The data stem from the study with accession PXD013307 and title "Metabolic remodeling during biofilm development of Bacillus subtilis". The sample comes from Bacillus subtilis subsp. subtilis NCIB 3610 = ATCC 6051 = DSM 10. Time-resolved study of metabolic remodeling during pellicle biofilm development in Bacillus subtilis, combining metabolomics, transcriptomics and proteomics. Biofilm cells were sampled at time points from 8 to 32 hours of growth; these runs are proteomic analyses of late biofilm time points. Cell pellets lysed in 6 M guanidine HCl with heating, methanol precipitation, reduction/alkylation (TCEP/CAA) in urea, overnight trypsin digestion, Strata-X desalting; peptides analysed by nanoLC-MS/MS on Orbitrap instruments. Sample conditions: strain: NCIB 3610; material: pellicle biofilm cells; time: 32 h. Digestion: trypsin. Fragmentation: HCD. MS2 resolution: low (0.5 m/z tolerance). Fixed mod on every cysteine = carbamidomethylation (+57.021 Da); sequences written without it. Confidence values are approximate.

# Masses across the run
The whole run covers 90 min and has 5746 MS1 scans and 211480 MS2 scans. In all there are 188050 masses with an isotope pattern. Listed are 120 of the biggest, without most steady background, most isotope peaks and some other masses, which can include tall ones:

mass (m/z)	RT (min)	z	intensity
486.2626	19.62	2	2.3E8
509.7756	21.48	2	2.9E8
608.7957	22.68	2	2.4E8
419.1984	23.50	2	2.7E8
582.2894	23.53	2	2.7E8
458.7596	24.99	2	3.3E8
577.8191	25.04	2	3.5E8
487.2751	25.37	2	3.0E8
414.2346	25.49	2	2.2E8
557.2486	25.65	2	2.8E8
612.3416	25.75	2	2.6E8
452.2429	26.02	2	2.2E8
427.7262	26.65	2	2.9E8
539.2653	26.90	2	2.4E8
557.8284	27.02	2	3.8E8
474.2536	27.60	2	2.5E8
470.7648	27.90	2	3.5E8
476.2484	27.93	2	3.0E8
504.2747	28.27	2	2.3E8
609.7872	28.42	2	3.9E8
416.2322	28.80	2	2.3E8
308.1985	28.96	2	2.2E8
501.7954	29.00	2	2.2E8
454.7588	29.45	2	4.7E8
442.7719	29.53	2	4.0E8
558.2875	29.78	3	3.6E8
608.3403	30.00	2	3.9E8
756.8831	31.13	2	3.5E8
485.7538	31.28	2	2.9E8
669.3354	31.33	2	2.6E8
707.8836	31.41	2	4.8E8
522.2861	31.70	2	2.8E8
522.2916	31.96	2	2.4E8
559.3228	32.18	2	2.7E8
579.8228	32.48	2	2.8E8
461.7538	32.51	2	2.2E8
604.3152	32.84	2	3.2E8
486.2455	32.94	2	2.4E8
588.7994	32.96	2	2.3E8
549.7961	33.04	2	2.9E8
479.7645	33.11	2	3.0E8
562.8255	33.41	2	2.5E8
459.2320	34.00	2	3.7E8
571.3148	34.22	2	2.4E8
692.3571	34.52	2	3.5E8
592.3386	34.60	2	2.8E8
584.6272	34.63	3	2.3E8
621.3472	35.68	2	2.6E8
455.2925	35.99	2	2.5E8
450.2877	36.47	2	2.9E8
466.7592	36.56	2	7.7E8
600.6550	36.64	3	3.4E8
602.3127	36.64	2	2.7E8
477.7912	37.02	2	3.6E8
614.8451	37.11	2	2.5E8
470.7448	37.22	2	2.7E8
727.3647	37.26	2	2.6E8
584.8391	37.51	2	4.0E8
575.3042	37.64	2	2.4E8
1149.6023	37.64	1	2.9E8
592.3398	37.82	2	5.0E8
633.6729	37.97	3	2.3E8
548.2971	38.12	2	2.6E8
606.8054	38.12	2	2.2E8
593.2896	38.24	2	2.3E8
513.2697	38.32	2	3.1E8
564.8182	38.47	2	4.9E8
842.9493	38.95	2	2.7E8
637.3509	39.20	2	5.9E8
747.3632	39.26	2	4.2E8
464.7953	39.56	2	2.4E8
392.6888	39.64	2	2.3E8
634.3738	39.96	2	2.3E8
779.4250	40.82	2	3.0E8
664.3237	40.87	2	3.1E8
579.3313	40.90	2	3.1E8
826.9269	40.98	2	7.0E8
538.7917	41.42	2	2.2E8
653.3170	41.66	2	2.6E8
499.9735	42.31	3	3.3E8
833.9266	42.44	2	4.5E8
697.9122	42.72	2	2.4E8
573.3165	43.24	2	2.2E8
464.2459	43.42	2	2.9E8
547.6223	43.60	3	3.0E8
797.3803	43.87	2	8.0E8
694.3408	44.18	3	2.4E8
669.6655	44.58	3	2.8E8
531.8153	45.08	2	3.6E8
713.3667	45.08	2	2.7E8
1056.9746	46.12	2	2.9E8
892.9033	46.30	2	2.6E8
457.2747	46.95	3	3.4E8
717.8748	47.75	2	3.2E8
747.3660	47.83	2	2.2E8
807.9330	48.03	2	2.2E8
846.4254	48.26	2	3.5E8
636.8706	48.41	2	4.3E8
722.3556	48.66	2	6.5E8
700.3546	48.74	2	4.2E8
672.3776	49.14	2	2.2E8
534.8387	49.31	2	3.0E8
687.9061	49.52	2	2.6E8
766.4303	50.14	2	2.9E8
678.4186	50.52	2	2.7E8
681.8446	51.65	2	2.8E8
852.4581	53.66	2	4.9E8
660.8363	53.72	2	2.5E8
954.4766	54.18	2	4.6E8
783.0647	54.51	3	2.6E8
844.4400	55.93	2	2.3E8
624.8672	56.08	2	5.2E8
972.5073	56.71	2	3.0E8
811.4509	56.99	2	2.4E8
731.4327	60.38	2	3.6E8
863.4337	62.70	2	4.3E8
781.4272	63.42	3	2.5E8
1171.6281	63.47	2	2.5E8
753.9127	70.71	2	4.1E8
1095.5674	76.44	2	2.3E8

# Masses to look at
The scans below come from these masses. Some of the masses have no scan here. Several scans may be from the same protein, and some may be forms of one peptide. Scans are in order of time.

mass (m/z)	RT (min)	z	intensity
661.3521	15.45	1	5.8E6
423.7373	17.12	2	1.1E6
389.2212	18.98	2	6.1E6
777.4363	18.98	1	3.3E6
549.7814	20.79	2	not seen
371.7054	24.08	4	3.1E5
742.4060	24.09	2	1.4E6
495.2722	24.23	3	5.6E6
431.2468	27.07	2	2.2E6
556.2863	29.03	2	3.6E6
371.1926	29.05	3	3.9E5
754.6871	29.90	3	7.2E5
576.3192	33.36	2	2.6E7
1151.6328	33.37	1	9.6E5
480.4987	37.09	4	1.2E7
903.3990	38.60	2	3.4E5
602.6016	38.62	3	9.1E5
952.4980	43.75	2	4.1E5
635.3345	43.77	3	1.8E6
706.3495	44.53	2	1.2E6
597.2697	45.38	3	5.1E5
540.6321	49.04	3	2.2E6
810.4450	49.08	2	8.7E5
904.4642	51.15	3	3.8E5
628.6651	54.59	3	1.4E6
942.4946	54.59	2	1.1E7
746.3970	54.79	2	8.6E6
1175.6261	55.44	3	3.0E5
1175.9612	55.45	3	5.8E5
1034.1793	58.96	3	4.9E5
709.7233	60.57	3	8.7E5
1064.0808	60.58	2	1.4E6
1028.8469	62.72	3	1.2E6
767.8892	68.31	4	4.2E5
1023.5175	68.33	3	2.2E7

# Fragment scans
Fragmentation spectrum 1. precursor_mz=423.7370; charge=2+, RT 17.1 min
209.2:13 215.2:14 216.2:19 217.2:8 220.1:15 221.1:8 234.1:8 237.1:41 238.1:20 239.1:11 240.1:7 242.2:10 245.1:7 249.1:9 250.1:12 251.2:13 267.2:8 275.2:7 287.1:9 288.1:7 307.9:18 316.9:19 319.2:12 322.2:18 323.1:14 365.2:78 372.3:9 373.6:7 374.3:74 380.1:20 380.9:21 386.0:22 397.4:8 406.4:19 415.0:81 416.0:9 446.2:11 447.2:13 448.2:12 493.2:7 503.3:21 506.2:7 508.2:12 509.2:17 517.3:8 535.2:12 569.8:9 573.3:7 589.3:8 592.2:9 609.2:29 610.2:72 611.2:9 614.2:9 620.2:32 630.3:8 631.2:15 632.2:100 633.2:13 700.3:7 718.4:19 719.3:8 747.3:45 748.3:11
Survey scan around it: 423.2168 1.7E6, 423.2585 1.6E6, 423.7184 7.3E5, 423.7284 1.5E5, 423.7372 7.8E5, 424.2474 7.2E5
Peptide: not identified

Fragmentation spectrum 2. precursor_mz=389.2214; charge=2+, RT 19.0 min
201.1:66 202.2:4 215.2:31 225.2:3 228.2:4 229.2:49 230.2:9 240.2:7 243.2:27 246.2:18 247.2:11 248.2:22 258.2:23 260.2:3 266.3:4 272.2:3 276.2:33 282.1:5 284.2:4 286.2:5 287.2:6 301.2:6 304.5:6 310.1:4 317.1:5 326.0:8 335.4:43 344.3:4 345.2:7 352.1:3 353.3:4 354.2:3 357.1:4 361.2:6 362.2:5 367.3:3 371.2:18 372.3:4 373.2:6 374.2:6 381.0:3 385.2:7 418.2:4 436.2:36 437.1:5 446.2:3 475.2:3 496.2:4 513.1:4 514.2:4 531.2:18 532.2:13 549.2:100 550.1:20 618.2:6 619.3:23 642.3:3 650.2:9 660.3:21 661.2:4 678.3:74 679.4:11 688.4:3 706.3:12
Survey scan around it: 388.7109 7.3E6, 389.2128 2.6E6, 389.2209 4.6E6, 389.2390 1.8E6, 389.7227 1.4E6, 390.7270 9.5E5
Peptide: VELTSTK
How sure: 99%
Peak annotations: 201.1: a2, 229.2: b2, 248.2: y2, 335.4: y3, 418.2: y4-H2O, 436.2: y4, 437.1: y4 isotope, 531.2: y5-H2O, 549.2: y5, 550.1: y5 isotope, 660.3: y6-H2O, 661.2: y6-H2O isotope, 678.3: y6, 679.4: y6 isotope

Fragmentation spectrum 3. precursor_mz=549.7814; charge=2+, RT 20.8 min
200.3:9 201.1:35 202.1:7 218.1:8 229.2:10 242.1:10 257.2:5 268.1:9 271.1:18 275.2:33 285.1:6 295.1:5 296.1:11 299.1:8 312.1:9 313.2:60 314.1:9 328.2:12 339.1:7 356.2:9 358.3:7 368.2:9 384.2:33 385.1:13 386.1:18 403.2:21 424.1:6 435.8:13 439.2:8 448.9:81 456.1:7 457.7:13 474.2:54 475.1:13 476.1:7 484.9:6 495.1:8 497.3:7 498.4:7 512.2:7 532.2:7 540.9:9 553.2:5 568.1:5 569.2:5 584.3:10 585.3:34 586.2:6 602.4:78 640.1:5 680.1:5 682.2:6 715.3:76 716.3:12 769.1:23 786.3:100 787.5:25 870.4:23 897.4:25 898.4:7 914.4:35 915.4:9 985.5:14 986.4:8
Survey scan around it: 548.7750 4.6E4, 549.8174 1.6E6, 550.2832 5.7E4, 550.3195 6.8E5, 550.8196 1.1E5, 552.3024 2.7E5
Peptide: DITSEQLHR
How sure: 70%
Alternatives: something unlisted (30%)
Peak annotations: 201.1: a2, 229.2: b2, 295.1: y2-NH3, 312.1: y2 or b3-H2O, 435.8: y7++, 540.9: precursor-H2O++, 553.2: y4, 682.2: y5, 769.1: y6 or b7-H2O, 870.4: y7

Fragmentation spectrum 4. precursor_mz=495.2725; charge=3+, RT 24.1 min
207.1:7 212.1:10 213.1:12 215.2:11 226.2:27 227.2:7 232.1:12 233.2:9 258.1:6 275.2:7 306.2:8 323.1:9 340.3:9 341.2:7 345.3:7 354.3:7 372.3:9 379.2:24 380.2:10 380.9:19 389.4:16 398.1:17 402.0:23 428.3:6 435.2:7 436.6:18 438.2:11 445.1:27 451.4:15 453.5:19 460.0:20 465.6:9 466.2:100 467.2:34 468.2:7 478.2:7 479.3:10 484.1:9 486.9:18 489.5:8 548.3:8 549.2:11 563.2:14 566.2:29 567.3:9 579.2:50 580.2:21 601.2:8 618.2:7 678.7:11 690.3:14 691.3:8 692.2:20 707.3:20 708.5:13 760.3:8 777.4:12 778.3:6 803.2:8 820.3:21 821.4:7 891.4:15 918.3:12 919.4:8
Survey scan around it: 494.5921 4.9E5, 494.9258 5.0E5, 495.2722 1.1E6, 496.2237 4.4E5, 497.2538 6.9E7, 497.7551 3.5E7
Peptide: KPKPDPNQLSFGR
How sure: 99%
Peak annotations: 226.2: b2, 232.1: y2, 323.1: b6-H2O++, 345.3: y6-H2O++, 379.2: y3, 389.4: b7++, 453.5: b8++, 460.0: y8++, 466.2: y4, 467.2: y4 isotope, 489.5: precursor-H2O+++, 548.3: b5-H2O, 579.2: y5, 580.2: y5 isotope, 690.3: y6-NH3, 691.3: y6-NH3 isotope, 707.3: y6, 760.3: b7-NH3, 777.4: b7, 778.3: b7 isotope

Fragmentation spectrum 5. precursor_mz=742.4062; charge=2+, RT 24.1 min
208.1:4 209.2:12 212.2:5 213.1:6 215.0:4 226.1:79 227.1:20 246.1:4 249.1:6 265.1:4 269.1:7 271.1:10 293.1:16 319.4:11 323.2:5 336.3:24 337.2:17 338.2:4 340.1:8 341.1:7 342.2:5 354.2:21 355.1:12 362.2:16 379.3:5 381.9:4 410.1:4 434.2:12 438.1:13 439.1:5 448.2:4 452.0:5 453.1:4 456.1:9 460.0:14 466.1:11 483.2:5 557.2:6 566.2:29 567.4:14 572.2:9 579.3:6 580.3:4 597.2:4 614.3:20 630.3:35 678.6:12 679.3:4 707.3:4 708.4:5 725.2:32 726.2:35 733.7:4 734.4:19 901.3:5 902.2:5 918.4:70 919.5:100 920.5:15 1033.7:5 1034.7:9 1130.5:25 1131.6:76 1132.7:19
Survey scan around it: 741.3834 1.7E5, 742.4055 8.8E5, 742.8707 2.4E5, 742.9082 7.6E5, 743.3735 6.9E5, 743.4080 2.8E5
The same neutral mass as scan 4, in a different charge state and at about the same time. Shared peaks include scan 4's b2, y4, y5, y6 and y8++.
Peptide: KPKPDPNQLSFGR
How sure: 99%
Peak annotations: 208.1: b2-H2O, 209.2: b2-NH3, 215.0: y2-NH3, 226.1: b2, 336.3: b3-H2O, 354.2: b3, 362.2: y3-NH3, 434.2: b4-NH3, 448.2: y4-H2O, 460.0: y8++, 466.1: y4, 566.2: b5, 567.4: b5 isotope, 579.3: y5, 630.3: y11++, 678.6: y12++, 707.3: y6, 901.3: y8-NH3, 918.4: y8, 1130.5: y10

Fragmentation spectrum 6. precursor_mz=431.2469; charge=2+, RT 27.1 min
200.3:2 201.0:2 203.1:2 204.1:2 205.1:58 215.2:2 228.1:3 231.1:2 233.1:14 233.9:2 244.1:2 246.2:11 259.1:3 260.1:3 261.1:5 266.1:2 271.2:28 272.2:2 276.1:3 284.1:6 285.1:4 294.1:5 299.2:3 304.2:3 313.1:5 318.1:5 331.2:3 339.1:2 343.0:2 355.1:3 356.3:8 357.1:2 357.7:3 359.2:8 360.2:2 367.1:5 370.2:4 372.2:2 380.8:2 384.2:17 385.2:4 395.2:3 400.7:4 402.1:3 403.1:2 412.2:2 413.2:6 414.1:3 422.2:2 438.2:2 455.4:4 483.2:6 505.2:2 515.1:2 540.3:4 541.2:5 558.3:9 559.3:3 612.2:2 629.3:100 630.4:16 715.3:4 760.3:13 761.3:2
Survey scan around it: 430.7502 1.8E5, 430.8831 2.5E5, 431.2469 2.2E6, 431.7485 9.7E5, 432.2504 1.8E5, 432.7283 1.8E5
Peptide: TMAQALVK
How sure: 99%
Peak annotations: 205.1: a2, 228.1: y2-H2O, 233.1: b2, 246.2: y2, 276.1: a3, 359.2: y3, 360.2: y3 isotope, 413.2: y4-NH3, 558.3: y5, 559.3: y5 isotope, 629.3: y6, 630.4: y6 isotope, 715.3: b7, 760.3: y7, 761.3: y7 isotope

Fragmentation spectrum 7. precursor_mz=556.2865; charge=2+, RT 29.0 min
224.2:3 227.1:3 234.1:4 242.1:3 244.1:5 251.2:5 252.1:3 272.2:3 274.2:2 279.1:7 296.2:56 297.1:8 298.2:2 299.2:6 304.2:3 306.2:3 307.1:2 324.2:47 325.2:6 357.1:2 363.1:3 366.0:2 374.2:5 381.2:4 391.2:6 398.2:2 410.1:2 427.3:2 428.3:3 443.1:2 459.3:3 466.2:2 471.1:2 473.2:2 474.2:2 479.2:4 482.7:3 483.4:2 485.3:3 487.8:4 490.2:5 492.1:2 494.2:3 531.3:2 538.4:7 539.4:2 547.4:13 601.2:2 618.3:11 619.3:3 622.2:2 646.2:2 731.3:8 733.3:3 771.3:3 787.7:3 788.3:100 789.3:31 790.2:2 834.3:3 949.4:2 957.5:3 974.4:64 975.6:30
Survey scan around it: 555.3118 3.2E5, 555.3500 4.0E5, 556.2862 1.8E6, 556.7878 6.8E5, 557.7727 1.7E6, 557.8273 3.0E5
Peptide: HWGLQVSER
How sure: 99%
Peak annotations: 296.2: a2, 304.2: y2, 306.2: b2-H2O, 324.2: b2, 363.1: b3-H2O, 374.2: y3-NH3, 381.2: b3, 391.2: y3, 466.2: a4, 473.2: y4-NH3, 490.2: y4, 494.2: b4, 547.4: precursor-H2O++, 601.2: y5-NH3, 618.3: y5, 619.3: y5 isotope, 622.2: b5, 731.3: y6, 771.3: y7-NH3, 788.3: y7, 789.3: y7 isotope, 974.4: y8, 975.6: y8 isotope

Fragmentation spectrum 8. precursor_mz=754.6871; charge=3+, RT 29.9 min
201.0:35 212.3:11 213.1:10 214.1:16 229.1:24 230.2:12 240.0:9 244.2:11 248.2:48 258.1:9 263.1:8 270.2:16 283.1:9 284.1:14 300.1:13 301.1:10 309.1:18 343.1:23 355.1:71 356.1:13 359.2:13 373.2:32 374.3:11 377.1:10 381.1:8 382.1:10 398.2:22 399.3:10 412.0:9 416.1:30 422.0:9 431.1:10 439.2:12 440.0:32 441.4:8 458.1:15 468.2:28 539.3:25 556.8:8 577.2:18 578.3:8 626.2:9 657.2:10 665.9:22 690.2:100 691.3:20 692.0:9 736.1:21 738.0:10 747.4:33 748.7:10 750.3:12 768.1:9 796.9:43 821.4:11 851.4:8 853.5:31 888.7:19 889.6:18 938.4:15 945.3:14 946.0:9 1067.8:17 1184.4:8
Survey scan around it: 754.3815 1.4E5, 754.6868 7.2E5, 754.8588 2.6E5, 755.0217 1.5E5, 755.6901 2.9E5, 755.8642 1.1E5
Peptide: EGADIAIVYKDEHEDAEETK
How sure: 99%
Peak annotations: 248.2: y2, 258.1: b3, 355.1: b4-H2O, 356.1: b4-H2O isotope, 359.2: y3-H2O, 373.2: b4, 374.3: b4 isotope, 377.1: y3, 468.2: b5-H2O, 539.3: b6-H2O, 577.2: y5, 578.3: y5 isotope, 665.9: y11++, 747.4: y12++, 796.9: y13++, 821.4: y7, 853.5: y14++

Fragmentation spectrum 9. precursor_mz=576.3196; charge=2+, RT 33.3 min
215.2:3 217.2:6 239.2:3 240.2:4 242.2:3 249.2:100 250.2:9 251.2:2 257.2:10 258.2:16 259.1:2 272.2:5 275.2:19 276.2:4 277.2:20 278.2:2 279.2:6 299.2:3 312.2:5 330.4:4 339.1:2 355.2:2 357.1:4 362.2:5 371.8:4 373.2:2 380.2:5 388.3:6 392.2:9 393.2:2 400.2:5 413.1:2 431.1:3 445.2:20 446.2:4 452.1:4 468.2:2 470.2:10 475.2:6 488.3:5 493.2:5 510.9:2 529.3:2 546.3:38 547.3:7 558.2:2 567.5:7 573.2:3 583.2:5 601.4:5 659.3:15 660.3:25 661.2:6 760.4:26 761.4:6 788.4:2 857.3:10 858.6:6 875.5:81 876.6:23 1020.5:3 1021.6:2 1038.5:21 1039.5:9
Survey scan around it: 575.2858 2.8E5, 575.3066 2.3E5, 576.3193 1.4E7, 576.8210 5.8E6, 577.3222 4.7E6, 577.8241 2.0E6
Peptide: LYDTITGIQK
How sure: 99%
Peak annotations: 249.2: a2, 257.2: y2-H2O, 258.2: y2-NH3, 259.1: b2-H2O, 275.2: y2, 277.2: b2, 388.3: y3, 392.2: b3, 393.2: b3 isotope, 445.2: y4, 446.2: y4 isotope, 475.2: b4-H2O, 493.2: b4, 529.3: y5-NH3, 546.3: y5, 547.3: y5 isotope, 659.3: y6, 760.4: y7, 761.4: y7 isotope, 875.5: y8, 876.6: y8 isotope, 1020.5: y9-H2O, 1021.6: y9-H2O isotope, 1038.5: y9, 1039.5: y9 isotope

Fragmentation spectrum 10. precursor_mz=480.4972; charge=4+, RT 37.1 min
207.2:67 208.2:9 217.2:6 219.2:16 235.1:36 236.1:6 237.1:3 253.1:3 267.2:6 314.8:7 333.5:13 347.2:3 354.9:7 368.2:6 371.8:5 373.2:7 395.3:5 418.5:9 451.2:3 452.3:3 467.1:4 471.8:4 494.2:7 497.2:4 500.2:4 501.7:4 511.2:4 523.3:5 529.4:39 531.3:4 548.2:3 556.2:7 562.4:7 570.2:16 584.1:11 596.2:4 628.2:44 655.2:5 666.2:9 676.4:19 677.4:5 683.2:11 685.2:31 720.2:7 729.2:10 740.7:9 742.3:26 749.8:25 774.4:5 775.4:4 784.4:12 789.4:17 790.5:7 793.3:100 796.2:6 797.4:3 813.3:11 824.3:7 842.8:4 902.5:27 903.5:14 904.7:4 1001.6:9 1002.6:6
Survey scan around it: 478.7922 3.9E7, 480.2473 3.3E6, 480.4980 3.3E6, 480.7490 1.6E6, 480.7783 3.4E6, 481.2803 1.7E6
Peptide: none found

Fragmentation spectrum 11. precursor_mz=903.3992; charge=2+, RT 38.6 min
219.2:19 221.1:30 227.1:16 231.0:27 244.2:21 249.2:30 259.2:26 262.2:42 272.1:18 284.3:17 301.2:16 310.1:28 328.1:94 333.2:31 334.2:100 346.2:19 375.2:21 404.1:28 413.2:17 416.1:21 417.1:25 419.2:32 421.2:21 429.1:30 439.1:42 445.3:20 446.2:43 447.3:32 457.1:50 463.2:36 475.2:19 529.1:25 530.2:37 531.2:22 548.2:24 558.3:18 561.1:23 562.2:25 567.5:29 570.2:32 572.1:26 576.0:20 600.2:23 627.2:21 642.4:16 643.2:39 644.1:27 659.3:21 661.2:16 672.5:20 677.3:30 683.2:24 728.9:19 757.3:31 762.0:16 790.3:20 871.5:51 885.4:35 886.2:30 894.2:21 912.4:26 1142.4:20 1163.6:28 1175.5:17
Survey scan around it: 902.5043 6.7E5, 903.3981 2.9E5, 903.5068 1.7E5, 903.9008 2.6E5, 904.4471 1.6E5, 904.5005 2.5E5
Peptide: VFTDHM(+15.99)FVMDYAADK
How sure: 98%
Peak annotations: 219.2: a2, 244.2: y2-H2O, 262.2: y2, 333.2: y3, 404.1: y4, 445.3: b4-H2O, 457.1: y8++, 463.2: b4, 530.2: y9++, 567.5: y5, 600.2: b5, 672.5: y11++, 912.4: y8

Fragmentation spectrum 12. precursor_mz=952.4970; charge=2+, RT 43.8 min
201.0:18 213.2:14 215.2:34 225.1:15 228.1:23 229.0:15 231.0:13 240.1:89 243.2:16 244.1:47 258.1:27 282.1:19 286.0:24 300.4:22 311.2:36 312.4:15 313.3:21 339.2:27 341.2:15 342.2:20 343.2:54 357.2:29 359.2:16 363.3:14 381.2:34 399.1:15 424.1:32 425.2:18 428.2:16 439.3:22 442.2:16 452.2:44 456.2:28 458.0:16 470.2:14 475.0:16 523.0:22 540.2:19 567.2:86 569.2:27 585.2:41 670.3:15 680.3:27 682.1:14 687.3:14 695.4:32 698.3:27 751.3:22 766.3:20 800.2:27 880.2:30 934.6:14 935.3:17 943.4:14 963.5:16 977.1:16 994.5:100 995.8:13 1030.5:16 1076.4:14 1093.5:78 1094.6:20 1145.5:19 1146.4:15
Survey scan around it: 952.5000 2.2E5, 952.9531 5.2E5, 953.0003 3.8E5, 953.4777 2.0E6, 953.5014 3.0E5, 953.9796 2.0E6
Peptide: ELGGLDILVNNAGEQHPK
How sure: 99%
Peak annotations: 215.2: a2, 225.1: b2-H2O, 243.2: b2, 244.1: y2, 282.1: b3-H2O, 339.2: b4-H2O, 357.2: b4, 363.3: y3-H2O, 381.2: y3, 442.2: a5, 452.2: b5-H2O, 470.2: b5, 567.2: b6-H2O, 585.2: b6, 670.3: a7, 680.3: b7-H2O, 695.4: y6, 698.3: b7, 766.3: y7, 943.4: precursor-H2O++, 994.5: y9, 1093.5: y10, 1094.6: y10 isotope

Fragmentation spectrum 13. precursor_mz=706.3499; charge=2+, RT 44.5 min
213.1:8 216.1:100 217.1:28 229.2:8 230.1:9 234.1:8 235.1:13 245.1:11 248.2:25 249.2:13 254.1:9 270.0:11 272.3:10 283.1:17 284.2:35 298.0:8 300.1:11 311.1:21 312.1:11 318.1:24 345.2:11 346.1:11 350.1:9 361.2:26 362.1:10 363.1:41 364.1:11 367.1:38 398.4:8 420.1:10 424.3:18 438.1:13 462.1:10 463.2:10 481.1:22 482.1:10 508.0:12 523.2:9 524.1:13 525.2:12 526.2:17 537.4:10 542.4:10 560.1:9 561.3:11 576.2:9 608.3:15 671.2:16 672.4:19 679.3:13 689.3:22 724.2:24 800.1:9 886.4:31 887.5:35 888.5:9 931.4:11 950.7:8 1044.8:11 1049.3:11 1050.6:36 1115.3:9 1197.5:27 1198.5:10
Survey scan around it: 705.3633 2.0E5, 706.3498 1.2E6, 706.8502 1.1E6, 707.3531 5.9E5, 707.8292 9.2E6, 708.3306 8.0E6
Peptide: TNFYSQFYLTK
How sure: 99%
Peak annotations: 216.1: b2, 230.1: y2-H2O, 248.2: y2, 361.2: y3, 363.1: b3, 364.1: b3 isotope, 524.1: y4, 526.2: b4, 671.2: y5, 724.2: b6-NH3, 886.4: y7, 1049.3: y8

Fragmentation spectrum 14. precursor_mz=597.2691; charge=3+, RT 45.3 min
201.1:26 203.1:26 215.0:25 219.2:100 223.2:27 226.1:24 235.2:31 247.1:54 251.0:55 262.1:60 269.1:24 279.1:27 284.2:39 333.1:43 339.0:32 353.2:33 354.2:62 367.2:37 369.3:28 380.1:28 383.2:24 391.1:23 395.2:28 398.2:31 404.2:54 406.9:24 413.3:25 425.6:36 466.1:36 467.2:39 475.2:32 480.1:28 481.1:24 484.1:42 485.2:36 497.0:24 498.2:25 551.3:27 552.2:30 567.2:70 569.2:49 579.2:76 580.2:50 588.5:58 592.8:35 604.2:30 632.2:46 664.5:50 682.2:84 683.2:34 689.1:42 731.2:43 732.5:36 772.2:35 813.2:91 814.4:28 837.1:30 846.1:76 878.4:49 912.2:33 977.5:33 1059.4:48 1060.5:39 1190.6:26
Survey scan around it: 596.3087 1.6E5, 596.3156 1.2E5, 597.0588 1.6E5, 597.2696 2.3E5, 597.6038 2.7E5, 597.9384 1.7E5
Against scan 11, this peptide measures about 16.00 Da lighter. Shared peaks include that scan's y2, y3, y4 and y5. Shifted by that mass, divided by the ion's charge: scan 11's y11++ to 664.5.
Peptide: VFTDHMFVMDYAADK
How sure: 99%
Peak annotations: 219.2: a2, 247.1: b2, 262.1: y2, 284.2: y5++, 333.1: y3, 404.2: y4, 406.9: y7++, 480.1: b8-H2O++, 567.2: y5, 664.5: y11++, 682.2: y6, 683.2: y6 isotope, 731.2: b6, 772.2: y13++, 813.2: y7, 814.4: y7 isotope, 846.1: y14++, 878.4: b7, 977.5: b8, 1059.4: y9, 1060.5: y9 isotope

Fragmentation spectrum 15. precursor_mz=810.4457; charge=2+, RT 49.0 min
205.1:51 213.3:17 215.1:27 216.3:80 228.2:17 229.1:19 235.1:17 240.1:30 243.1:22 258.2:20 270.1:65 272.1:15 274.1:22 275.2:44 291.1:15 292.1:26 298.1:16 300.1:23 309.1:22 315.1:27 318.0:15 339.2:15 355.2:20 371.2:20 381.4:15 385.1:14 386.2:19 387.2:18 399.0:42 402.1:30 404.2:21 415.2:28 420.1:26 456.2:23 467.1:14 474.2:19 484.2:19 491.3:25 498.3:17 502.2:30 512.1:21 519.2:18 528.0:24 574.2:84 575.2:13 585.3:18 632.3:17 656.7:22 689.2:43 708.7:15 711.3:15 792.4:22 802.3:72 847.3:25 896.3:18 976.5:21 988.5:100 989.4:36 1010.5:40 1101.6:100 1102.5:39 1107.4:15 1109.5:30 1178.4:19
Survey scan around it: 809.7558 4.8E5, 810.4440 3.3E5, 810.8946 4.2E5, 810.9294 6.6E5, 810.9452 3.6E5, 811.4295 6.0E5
Peptide: GFSQVLWLDGIEKK
How sure: 99%
Peak annotations: 205.1: b2, 258.2: y2-NH3, 274.1: b3-H2O, 275.2: y2, 292.1: b3, 386.2: y3-H2O, 402.1: b4-H2O or y7++, 404.2: y3, 420.1: b4, 491.3: a5, 502.2: b5-NH3, 519.2: b5, 574.2: y5, 575.2: y5 isotope, 632.3: b6, 689.2: y6, 802.3: y7, 988.5: y8, 989.4: y8 isotope, 1101.6: y9, 1102.5: y9 isotope

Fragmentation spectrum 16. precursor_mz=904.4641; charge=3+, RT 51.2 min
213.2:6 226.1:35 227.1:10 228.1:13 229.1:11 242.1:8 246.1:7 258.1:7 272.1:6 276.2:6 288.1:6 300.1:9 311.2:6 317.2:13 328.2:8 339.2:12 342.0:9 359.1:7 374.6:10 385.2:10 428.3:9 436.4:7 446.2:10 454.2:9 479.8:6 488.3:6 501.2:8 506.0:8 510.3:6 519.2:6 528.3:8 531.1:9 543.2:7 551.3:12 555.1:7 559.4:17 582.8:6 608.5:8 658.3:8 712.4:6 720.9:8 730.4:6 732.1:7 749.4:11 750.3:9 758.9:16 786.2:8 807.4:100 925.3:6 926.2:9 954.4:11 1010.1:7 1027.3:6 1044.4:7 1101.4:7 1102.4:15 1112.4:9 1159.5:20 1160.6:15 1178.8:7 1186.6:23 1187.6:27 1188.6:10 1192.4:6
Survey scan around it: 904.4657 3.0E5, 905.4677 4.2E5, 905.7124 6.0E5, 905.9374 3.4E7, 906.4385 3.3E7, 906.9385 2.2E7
Peptide: LNQSNDRLCIPQIDEEQVLEGLK
How sure: 99%
Peak annotations: 228.1: b2, 242.1: y2-H2O, 317.2: y3, 328.2: a3, 339.2: b3-NH3, 428.3: y4-H2O, 446.2: y4, 551.3: b9++, 559.4: y5, 658.3: y6, 749.4: y13++, 1044.4: y9, 1101.4: b9, 1159.5: y10, 1160.6: y10 isotope, 1178.8: y20++, 1186.6: a10

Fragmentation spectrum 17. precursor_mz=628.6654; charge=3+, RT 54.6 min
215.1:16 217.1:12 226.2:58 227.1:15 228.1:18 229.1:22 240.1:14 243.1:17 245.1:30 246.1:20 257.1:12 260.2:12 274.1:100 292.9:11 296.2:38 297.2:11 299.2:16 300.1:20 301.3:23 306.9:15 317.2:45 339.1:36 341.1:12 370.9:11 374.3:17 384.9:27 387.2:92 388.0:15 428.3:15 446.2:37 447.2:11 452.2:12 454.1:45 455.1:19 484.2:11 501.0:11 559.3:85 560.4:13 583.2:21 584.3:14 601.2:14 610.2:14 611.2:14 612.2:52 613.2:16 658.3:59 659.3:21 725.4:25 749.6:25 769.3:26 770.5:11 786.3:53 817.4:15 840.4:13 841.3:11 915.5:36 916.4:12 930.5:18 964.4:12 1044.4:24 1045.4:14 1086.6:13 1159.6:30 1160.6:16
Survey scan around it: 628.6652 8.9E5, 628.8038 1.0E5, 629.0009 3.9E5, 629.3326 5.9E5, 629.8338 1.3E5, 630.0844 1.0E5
Against scan 16, the neutral mass is about 827.40 Da lighter. Recurring here: that scan's y3, y4, y5, y6, y9, y10 and y13++. Shifted by that mass: scan 16's b9 to 274.1 (b2 here).
Peptide: LCIPQIDEEQVLEGLK
How sure: 99%
Peak annotations: 243.1: y2-NH3, 260.2: y2, 274.1: b2, 300.1: y3-NH3, 317.2: y3, 387.2: b3, 388.0: b3 isotope, 446.2: y4, 447.2: y4 isotope, 484.2: b4, 559.3: y5, 560.4: y5 isotope, 612.2: b5, 613.2: b5 isotope, 658.3: y6, 659.3: y6 isotope, 725.4: b6, 749.6: y13++, 769.3: y7-NH3, 770.5: y7-NH3 isotope, 786.3: y7, 840.4: b7, 915.5: y8, 916.4: y8 isotope, 1044.4: y9, 1045.4: y9 isotope, 1159.6: y10, 1160.6: y10 isotope

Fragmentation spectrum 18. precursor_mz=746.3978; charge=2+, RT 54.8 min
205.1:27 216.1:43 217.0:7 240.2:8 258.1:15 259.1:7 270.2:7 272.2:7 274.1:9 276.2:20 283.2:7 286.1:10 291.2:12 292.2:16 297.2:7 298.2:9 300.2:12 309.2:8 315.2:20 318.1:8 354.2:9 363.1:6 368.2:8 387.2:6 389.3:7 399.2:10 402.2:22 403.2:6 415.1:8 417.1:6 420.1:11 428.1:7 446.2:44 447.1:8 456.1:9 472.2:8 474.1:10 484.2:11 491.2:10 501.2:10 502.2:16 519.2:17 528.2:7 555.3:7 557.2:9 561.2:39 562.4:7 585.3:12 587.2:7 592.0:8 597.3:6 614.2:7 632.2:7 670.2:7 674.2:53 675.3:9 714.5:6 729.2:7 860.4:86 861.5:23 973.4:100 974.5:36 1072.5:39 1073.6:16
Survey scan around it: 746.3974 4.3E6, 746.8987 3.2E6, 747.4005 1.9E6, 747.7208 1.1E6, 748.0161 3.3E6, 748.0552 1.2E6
Relative to scan 15, this peptide measures about 128.10 Da lighter. The peaks in common include scan 15's b2, b3, b4, b5 and b6. Moved by the same mass: scan 15's y3 to 276.2 (y2 here), y5 to 446.2 (y4 here), y6 to 561.2 (y5 here), y7 to 674.2 (y6 here), y8 to 860.4 (y7 here).
Peptide: GFSQVLWLDGIEK
How sure: 99%
Peak annotations: 205.1: b2, 258.1: y2-H2O, 274.1: b3-H2O, 276.2: y2, 292.2: b3, 389.3: y3, 402.2: b4-H2O, 420.1: b4, 428.1: y4-H2O, 446.2: y4, 447.1: y4 isotope, 491.2: a5, 501.2: b5-H2O, 502.2: b5-NH3, 519.2: b5, 561.2: y5, 614.2: b6-H2O, 632.2: b6, 674.2: y6, 675.3: y6 isotope, 860.4: y7, 861.5: y7 isotope, 973.4: y8, 974.5: y8 isotope, 1072.5: y9, 1073.6: y9 isotope

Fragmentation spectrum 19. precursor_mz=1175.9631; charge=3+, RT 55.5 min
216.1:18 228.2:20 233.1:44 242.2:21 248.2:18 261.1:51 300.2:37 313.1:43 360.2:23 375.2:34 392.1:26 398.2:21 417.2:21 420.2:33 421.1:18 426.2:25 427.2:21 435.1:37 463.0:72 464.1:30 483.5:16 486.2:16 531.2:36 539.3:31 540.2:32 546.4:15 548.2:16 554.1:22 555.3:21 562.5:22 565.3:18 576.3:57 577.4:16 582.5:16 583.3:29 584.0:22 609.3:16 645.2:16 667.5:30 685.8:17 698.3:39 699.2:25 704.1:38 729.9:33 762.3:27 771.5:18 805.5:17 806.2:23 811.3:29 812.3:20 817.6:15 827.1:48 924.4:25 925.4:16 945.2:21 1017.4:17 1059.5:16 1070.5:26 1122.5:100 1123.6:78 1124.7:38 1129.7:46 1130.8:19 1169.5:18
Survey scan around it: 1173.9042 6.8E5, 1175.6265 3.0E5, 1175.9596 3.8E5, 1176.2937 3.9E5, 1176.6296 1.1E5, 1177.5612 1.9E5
Peptide: AIDYLKPGSAIINTTSINPYVGNPTLIDYTATK as its M+1 isotope
How sure: 80%
Alternatives: something unlisted (20%)
Peak annotations: 248.2: y2, 300.2: b3, 420.2: y4, 463.0: b4 or y8++, 565.3: b11++ or y5-H2O, 576.3: b5, 577.4: b5 isotope, 583.3: y5, 698.3: y6, 704.1: b6, 729.9: b14++, 811.3: y7, 827.1: y15++, 924.4: y8, 925.4: y8 isotope, 1122.5: y10, 1123.6: y10 isotope, 1129.7: b11, 1130.8: b11 isotope

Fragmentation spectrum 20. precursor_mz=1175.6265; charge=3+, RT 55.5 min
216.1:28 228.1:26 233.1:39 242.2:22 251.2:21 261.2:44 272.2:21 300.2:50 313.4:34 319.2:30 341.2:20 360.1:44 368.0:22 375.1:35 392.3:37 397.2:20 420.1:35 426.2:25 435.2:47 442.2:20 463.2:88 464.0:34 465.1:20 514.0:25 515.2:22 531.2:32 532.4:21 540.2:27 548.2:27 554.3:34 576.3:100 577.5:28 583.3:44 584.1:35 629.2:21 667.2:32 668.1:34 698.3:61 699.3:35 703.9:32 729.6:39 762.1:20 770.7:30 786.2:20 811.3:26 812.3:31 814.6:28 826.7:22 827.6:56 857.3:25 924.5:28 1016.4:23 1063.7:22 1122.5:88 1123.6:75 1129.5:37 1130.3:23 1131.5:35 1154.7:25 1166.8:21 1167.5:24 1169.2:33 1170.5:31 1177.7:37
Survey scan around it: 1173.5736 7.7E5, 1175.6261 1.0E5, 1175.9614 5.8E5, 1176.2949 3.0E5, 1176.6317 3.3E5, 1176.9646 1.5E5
Peptide: AIDYLKPGSAIINTTSINPYVGNPTLIDYTATK
How sure: 90%
Peak annotations: 272.2: a3, 300.2: b3, 319.2: y3, 420.1: y4, 463.2: b4, 576.3: b5, 577.5: b5 isotope, 583.3: y5, 698.3: y6, 699.3: y6 isotope, 729.6: b14++, 811.3: y7, 814.6: b16-H2O++, 924.5: y8, 1016.4: b10, 1122.5: y10, 1123.6: y10 isotope, 1129.5: b11

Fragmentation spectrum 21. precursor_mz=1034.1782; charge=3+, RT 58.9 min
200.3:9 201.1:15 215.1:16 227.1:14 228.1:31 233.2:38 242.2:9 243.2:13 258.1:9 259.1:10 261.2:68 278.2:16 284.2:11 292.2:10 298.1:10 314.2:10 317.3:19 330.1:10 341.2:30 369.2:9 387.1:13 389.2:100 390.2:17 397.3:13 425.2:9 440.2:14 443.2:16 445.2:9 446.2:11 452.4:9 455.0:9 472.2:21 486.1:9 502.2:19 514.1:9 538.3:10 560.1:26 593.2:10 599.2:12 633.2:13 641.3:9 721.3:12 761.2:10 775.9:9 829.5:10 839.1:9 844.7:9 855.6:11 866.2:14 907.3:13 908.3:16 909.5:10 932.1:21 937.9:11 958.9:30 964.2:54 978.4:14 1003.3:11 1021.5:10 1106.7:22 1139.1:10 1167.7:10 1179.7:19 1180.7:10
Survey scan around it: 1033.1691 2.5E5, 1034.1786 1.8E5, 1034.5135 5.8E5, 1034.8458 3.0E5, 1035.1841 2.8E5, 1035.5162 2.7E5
Peptide: IIPYQPLSM(+15.99)DPAAM(+15.99)VYHYGQTVFEGLK
How sure: 90%
Peak annotations: 227.1: b2, 242.2: y2-H2O, 317.3: y3, 397.3: y7++, 446.2: y4, 593.2: y5, 829.5: y22+++, 844.7: y14++, 958.9: y25+++, 964.2: y17++, 978.4: y9, 1021.5: y18++

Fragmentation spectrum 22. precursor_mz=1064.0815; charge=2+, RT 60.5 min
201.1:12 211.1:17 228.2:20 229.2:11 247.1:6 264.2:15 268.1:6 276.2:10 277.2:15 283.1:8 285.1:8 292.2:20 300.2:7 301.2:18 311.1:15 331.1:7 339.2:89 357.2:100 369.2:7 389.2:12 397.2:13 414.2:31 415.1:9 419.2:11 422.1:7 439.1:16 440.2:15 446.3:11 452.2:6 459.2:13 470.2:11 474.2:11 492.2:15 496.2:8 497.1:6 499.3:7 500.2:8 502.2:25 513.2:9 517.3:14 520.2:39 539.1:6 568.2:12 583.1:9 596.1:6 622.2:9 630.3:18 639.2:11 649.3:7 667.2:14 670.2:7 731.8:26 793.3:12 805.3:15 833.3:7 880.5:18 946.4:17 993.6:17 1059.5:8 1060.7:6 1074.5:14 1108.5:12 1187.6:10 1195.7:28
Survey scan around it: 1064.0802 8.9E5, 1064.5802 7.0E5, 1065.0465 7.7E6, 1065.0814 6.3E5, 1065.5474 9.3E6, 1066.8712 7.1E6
Peptide: INGEIVTPMLNGSILEGITR
How sure: 90%
Peak annotations: 211.1: b2-NH3, 228.2: b2, 268.1: b3-NH3, 276.2: y2, 285.1: b3, 389.2: y3, 397.2: b4-NH3, 414.2: b4, 415.1: b4 isotope, 446.3: y4, 499.3: a5, 1059.5: y10, 1060.7: y10 isotope

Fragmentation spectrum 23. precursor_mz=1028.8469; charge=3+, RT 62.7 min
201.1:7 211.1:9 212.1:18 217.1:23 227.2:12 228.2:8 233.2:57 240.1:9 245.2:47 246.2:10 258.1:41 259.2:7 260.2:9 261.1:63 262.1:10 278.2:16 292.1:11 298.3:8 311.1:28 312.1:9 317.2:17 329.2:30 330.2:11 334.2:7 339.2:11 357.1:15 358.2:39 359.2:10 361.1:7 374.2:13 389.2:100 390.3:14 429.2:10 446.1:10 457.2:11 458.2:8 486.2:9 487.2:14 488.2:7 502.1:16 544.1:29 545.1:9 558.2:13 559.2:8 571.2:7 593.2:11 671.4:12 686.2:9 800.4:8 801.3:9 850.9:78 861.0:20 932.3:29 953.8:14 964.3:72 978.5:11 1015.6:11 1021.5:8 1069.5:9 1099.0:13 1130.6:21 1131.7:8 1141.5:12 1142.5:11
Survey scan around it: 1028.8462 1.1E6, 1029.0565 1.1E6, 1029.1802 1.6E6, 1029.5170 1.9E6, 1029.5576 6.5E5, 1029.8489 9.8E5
Relative to scan 21, this peptide measures about 15.99 Da lighter. Recurring here: scan 21's b2, y3, y4, y5, y9, y17++ and y18++. Shifted by that mass, divided by the ion's charge: scan 21's y25+++ to 953.8.
Peptide: IIPYQPLSMDPAAM(+15.99)VYHYGQTVFEGLK
How sure: 85%
Alternatives: something unlisted (15%)
Peak annotations: 227.2: b2, 260.2: y2, 317.2: y3, 429.2: y4-NH3, 446.1: y4, 487.2: b4, 571.2: y10++, 593.2: y5, 953.8: y25+++, 964.3: y17++, 978.5: y9, 1015.6: a9, 1021.5: y18++, 1130.6: y20++ or a10, 1141.5: y10, 1142.5: y10 isotope

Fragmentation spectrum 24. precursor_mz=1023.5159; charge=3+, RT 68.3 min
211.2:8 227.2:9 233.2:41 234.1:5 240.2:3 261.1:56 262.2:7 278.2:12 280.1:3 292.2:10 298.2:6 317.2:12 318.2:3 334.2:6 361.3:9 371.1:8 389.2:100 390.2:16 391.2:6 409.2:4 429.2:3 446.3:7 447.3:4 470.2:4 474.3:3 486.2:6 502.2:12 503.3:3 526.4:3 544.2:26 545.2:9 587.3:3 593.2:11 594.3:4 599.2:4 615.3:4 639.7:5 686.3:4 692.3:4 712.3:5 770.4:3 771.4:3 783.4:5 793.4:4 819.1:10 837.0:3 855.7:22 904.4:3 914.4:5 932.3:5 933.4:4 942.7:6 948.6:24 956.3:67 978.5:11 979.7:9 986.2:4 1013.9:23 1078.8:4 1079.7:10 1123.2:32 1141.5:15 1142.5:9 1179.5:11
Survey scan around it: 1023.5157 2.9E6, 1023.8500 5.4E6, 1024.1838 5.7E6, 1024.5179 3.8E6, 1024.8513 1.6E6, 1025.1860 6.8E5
Against scan 23, this peptide measures about 15.99 Da lighter. The peaks in common include that scan's b2, y3, y4, y5, y9 and y10. Shifted by that mass, divided by the ion's charge: that scan's y17++ to 956.3, y18++ to 1013.9.
Peptide: IIPYQPLSMDPAAMVYHYGQTVFEGLK
How sure: 99%
Peak annotations: 227.2: b2, 317.2: y3, 429.2: y4-NH3, 446.3: y4, 593.2: y5, 594.3: y5 isotope, 615.3: b5, 692.3: y6, 712.3: b6, 793.4: y7, 819.1: y22+++, 904.4: y8-NH3, 956.3: y17++, 978.5: y9, 979.7: y9 isotope, 1013.9: y18++, 1141.5: y10, 1142.5: y10 isotope, 1179.5: y21++

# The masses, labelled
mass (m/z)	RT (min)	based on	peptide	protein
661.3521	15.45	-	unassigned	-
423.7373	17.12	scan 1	unassigned	-
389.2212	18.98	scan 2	VELTSTK	ilvK
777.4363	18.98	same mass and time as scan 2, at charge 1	VELTSTK	ilvK
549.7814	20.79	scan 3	DITSEQLHR (uncertain)	ydaD, if the peptide is right
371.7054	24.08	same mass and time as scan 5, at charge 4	KPKPDPNQLSFGR	ilvK
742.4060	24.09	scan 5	KPKPDPNQLSFGR	ilvK
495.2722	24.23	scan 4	KPKPDPNQLSFGR	ilvK
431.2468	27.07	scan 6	TMAQALVK	ydaD
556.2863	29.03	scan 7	HWGLQVSER	ilvK
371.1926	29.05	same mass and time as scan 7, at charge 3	HWGLQVSER	ilvK
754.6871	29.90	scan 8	EGADIAIVYKDEHEDAEETK	ydaD
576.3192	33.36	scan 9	LYDTITGIQK	ilvK
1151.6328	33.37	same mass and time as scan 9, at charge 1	LYDTITGIQK	ilvK
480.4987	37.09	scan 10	unassigned	-
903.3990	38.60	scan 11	VFTDHM(+15.99)FVMDYAADK	ilvK
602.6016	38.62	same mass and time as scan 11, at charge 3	VFTDHM(+15.99)FVMDYAADK	ilvK
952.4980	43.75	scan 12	ELGGLDILVNNAGEQHPK	ydaD
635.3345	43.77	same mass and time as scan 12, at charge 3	ELGGLDILVNNAGEQHPK	ydaD
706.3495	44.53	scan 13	TNFYSQFYLTK	ydaD
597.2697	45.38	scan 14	VFTDHMFVMDYAADK	ilvK
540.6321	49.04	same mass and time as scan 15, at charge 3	GFSQVLWLDGIEKK	ilvK
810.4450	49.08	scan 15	GFSQVLWLDGIEKK	ilvK
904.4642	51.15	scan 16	LNQSNDRLCIPQIDEEQVLEGLK	ilvK
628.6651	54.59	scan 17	LCIPQIDEEQVLEGLK	ilvK
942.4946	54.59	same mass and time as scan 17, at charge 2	LCIPQIDEEQVLEGLK	ilvK
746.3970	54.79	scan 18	GFSQVLWLDGIEK	ilvK
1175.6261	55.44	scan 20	AIDYLKPGSAIINTTSINPYVGNPTLIDYTATK	ydaD
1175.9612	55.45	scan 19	AIDYLKPGSAIINTTSINPYVGNPTLIDYTATK as its M+1 isotope (uncertain)	ydaD, if the peptide is right
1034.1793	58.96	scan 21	IIPYQPLSM(+15.99)DPAAM(+15.99)VYHYGQTVFEGLK	ilvK
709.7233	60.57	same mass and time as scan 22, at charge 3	INGEIVTPMLNGSILEGITR	ilvK
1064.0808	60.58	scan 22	INGEIVTPMLNGSILEGITR	ilvK
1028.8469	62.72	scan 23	IIPYQPLSMDPAAM(+15.99)VYHYGQTVFEGLK	ilvK
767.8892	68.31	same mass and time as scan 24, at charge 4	IIPYQPLSMDPAAMVYHYGQTVFEGLK	ilvK
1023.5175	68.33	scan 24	IIPYQPLSMDPAAMVYHYGQTVFEGLK	ilvK

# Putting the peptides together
- Scans 2, 4, 5, 7, 9, 11, 14, 15, 16, 17, 18, 21, 22, 23 and 24: 11 peptides of Branched-chain-amino-acid aminotransferase 2 (ilvK, P39576). These scans cover residues 8-42, 49-75, 96-118, 216-229, 243-262, 271-279 and 334-343 of its 363 residues.
- Scans 6, 8, 12, 13 and 20: 5 peptides of General stress protein 39 (ydaD, P80873). These scans cover residues 65-84, 117-134, 151-161, 163-195 and 204-211 of its 286 residues. Scans 3 and 19 may belong here too.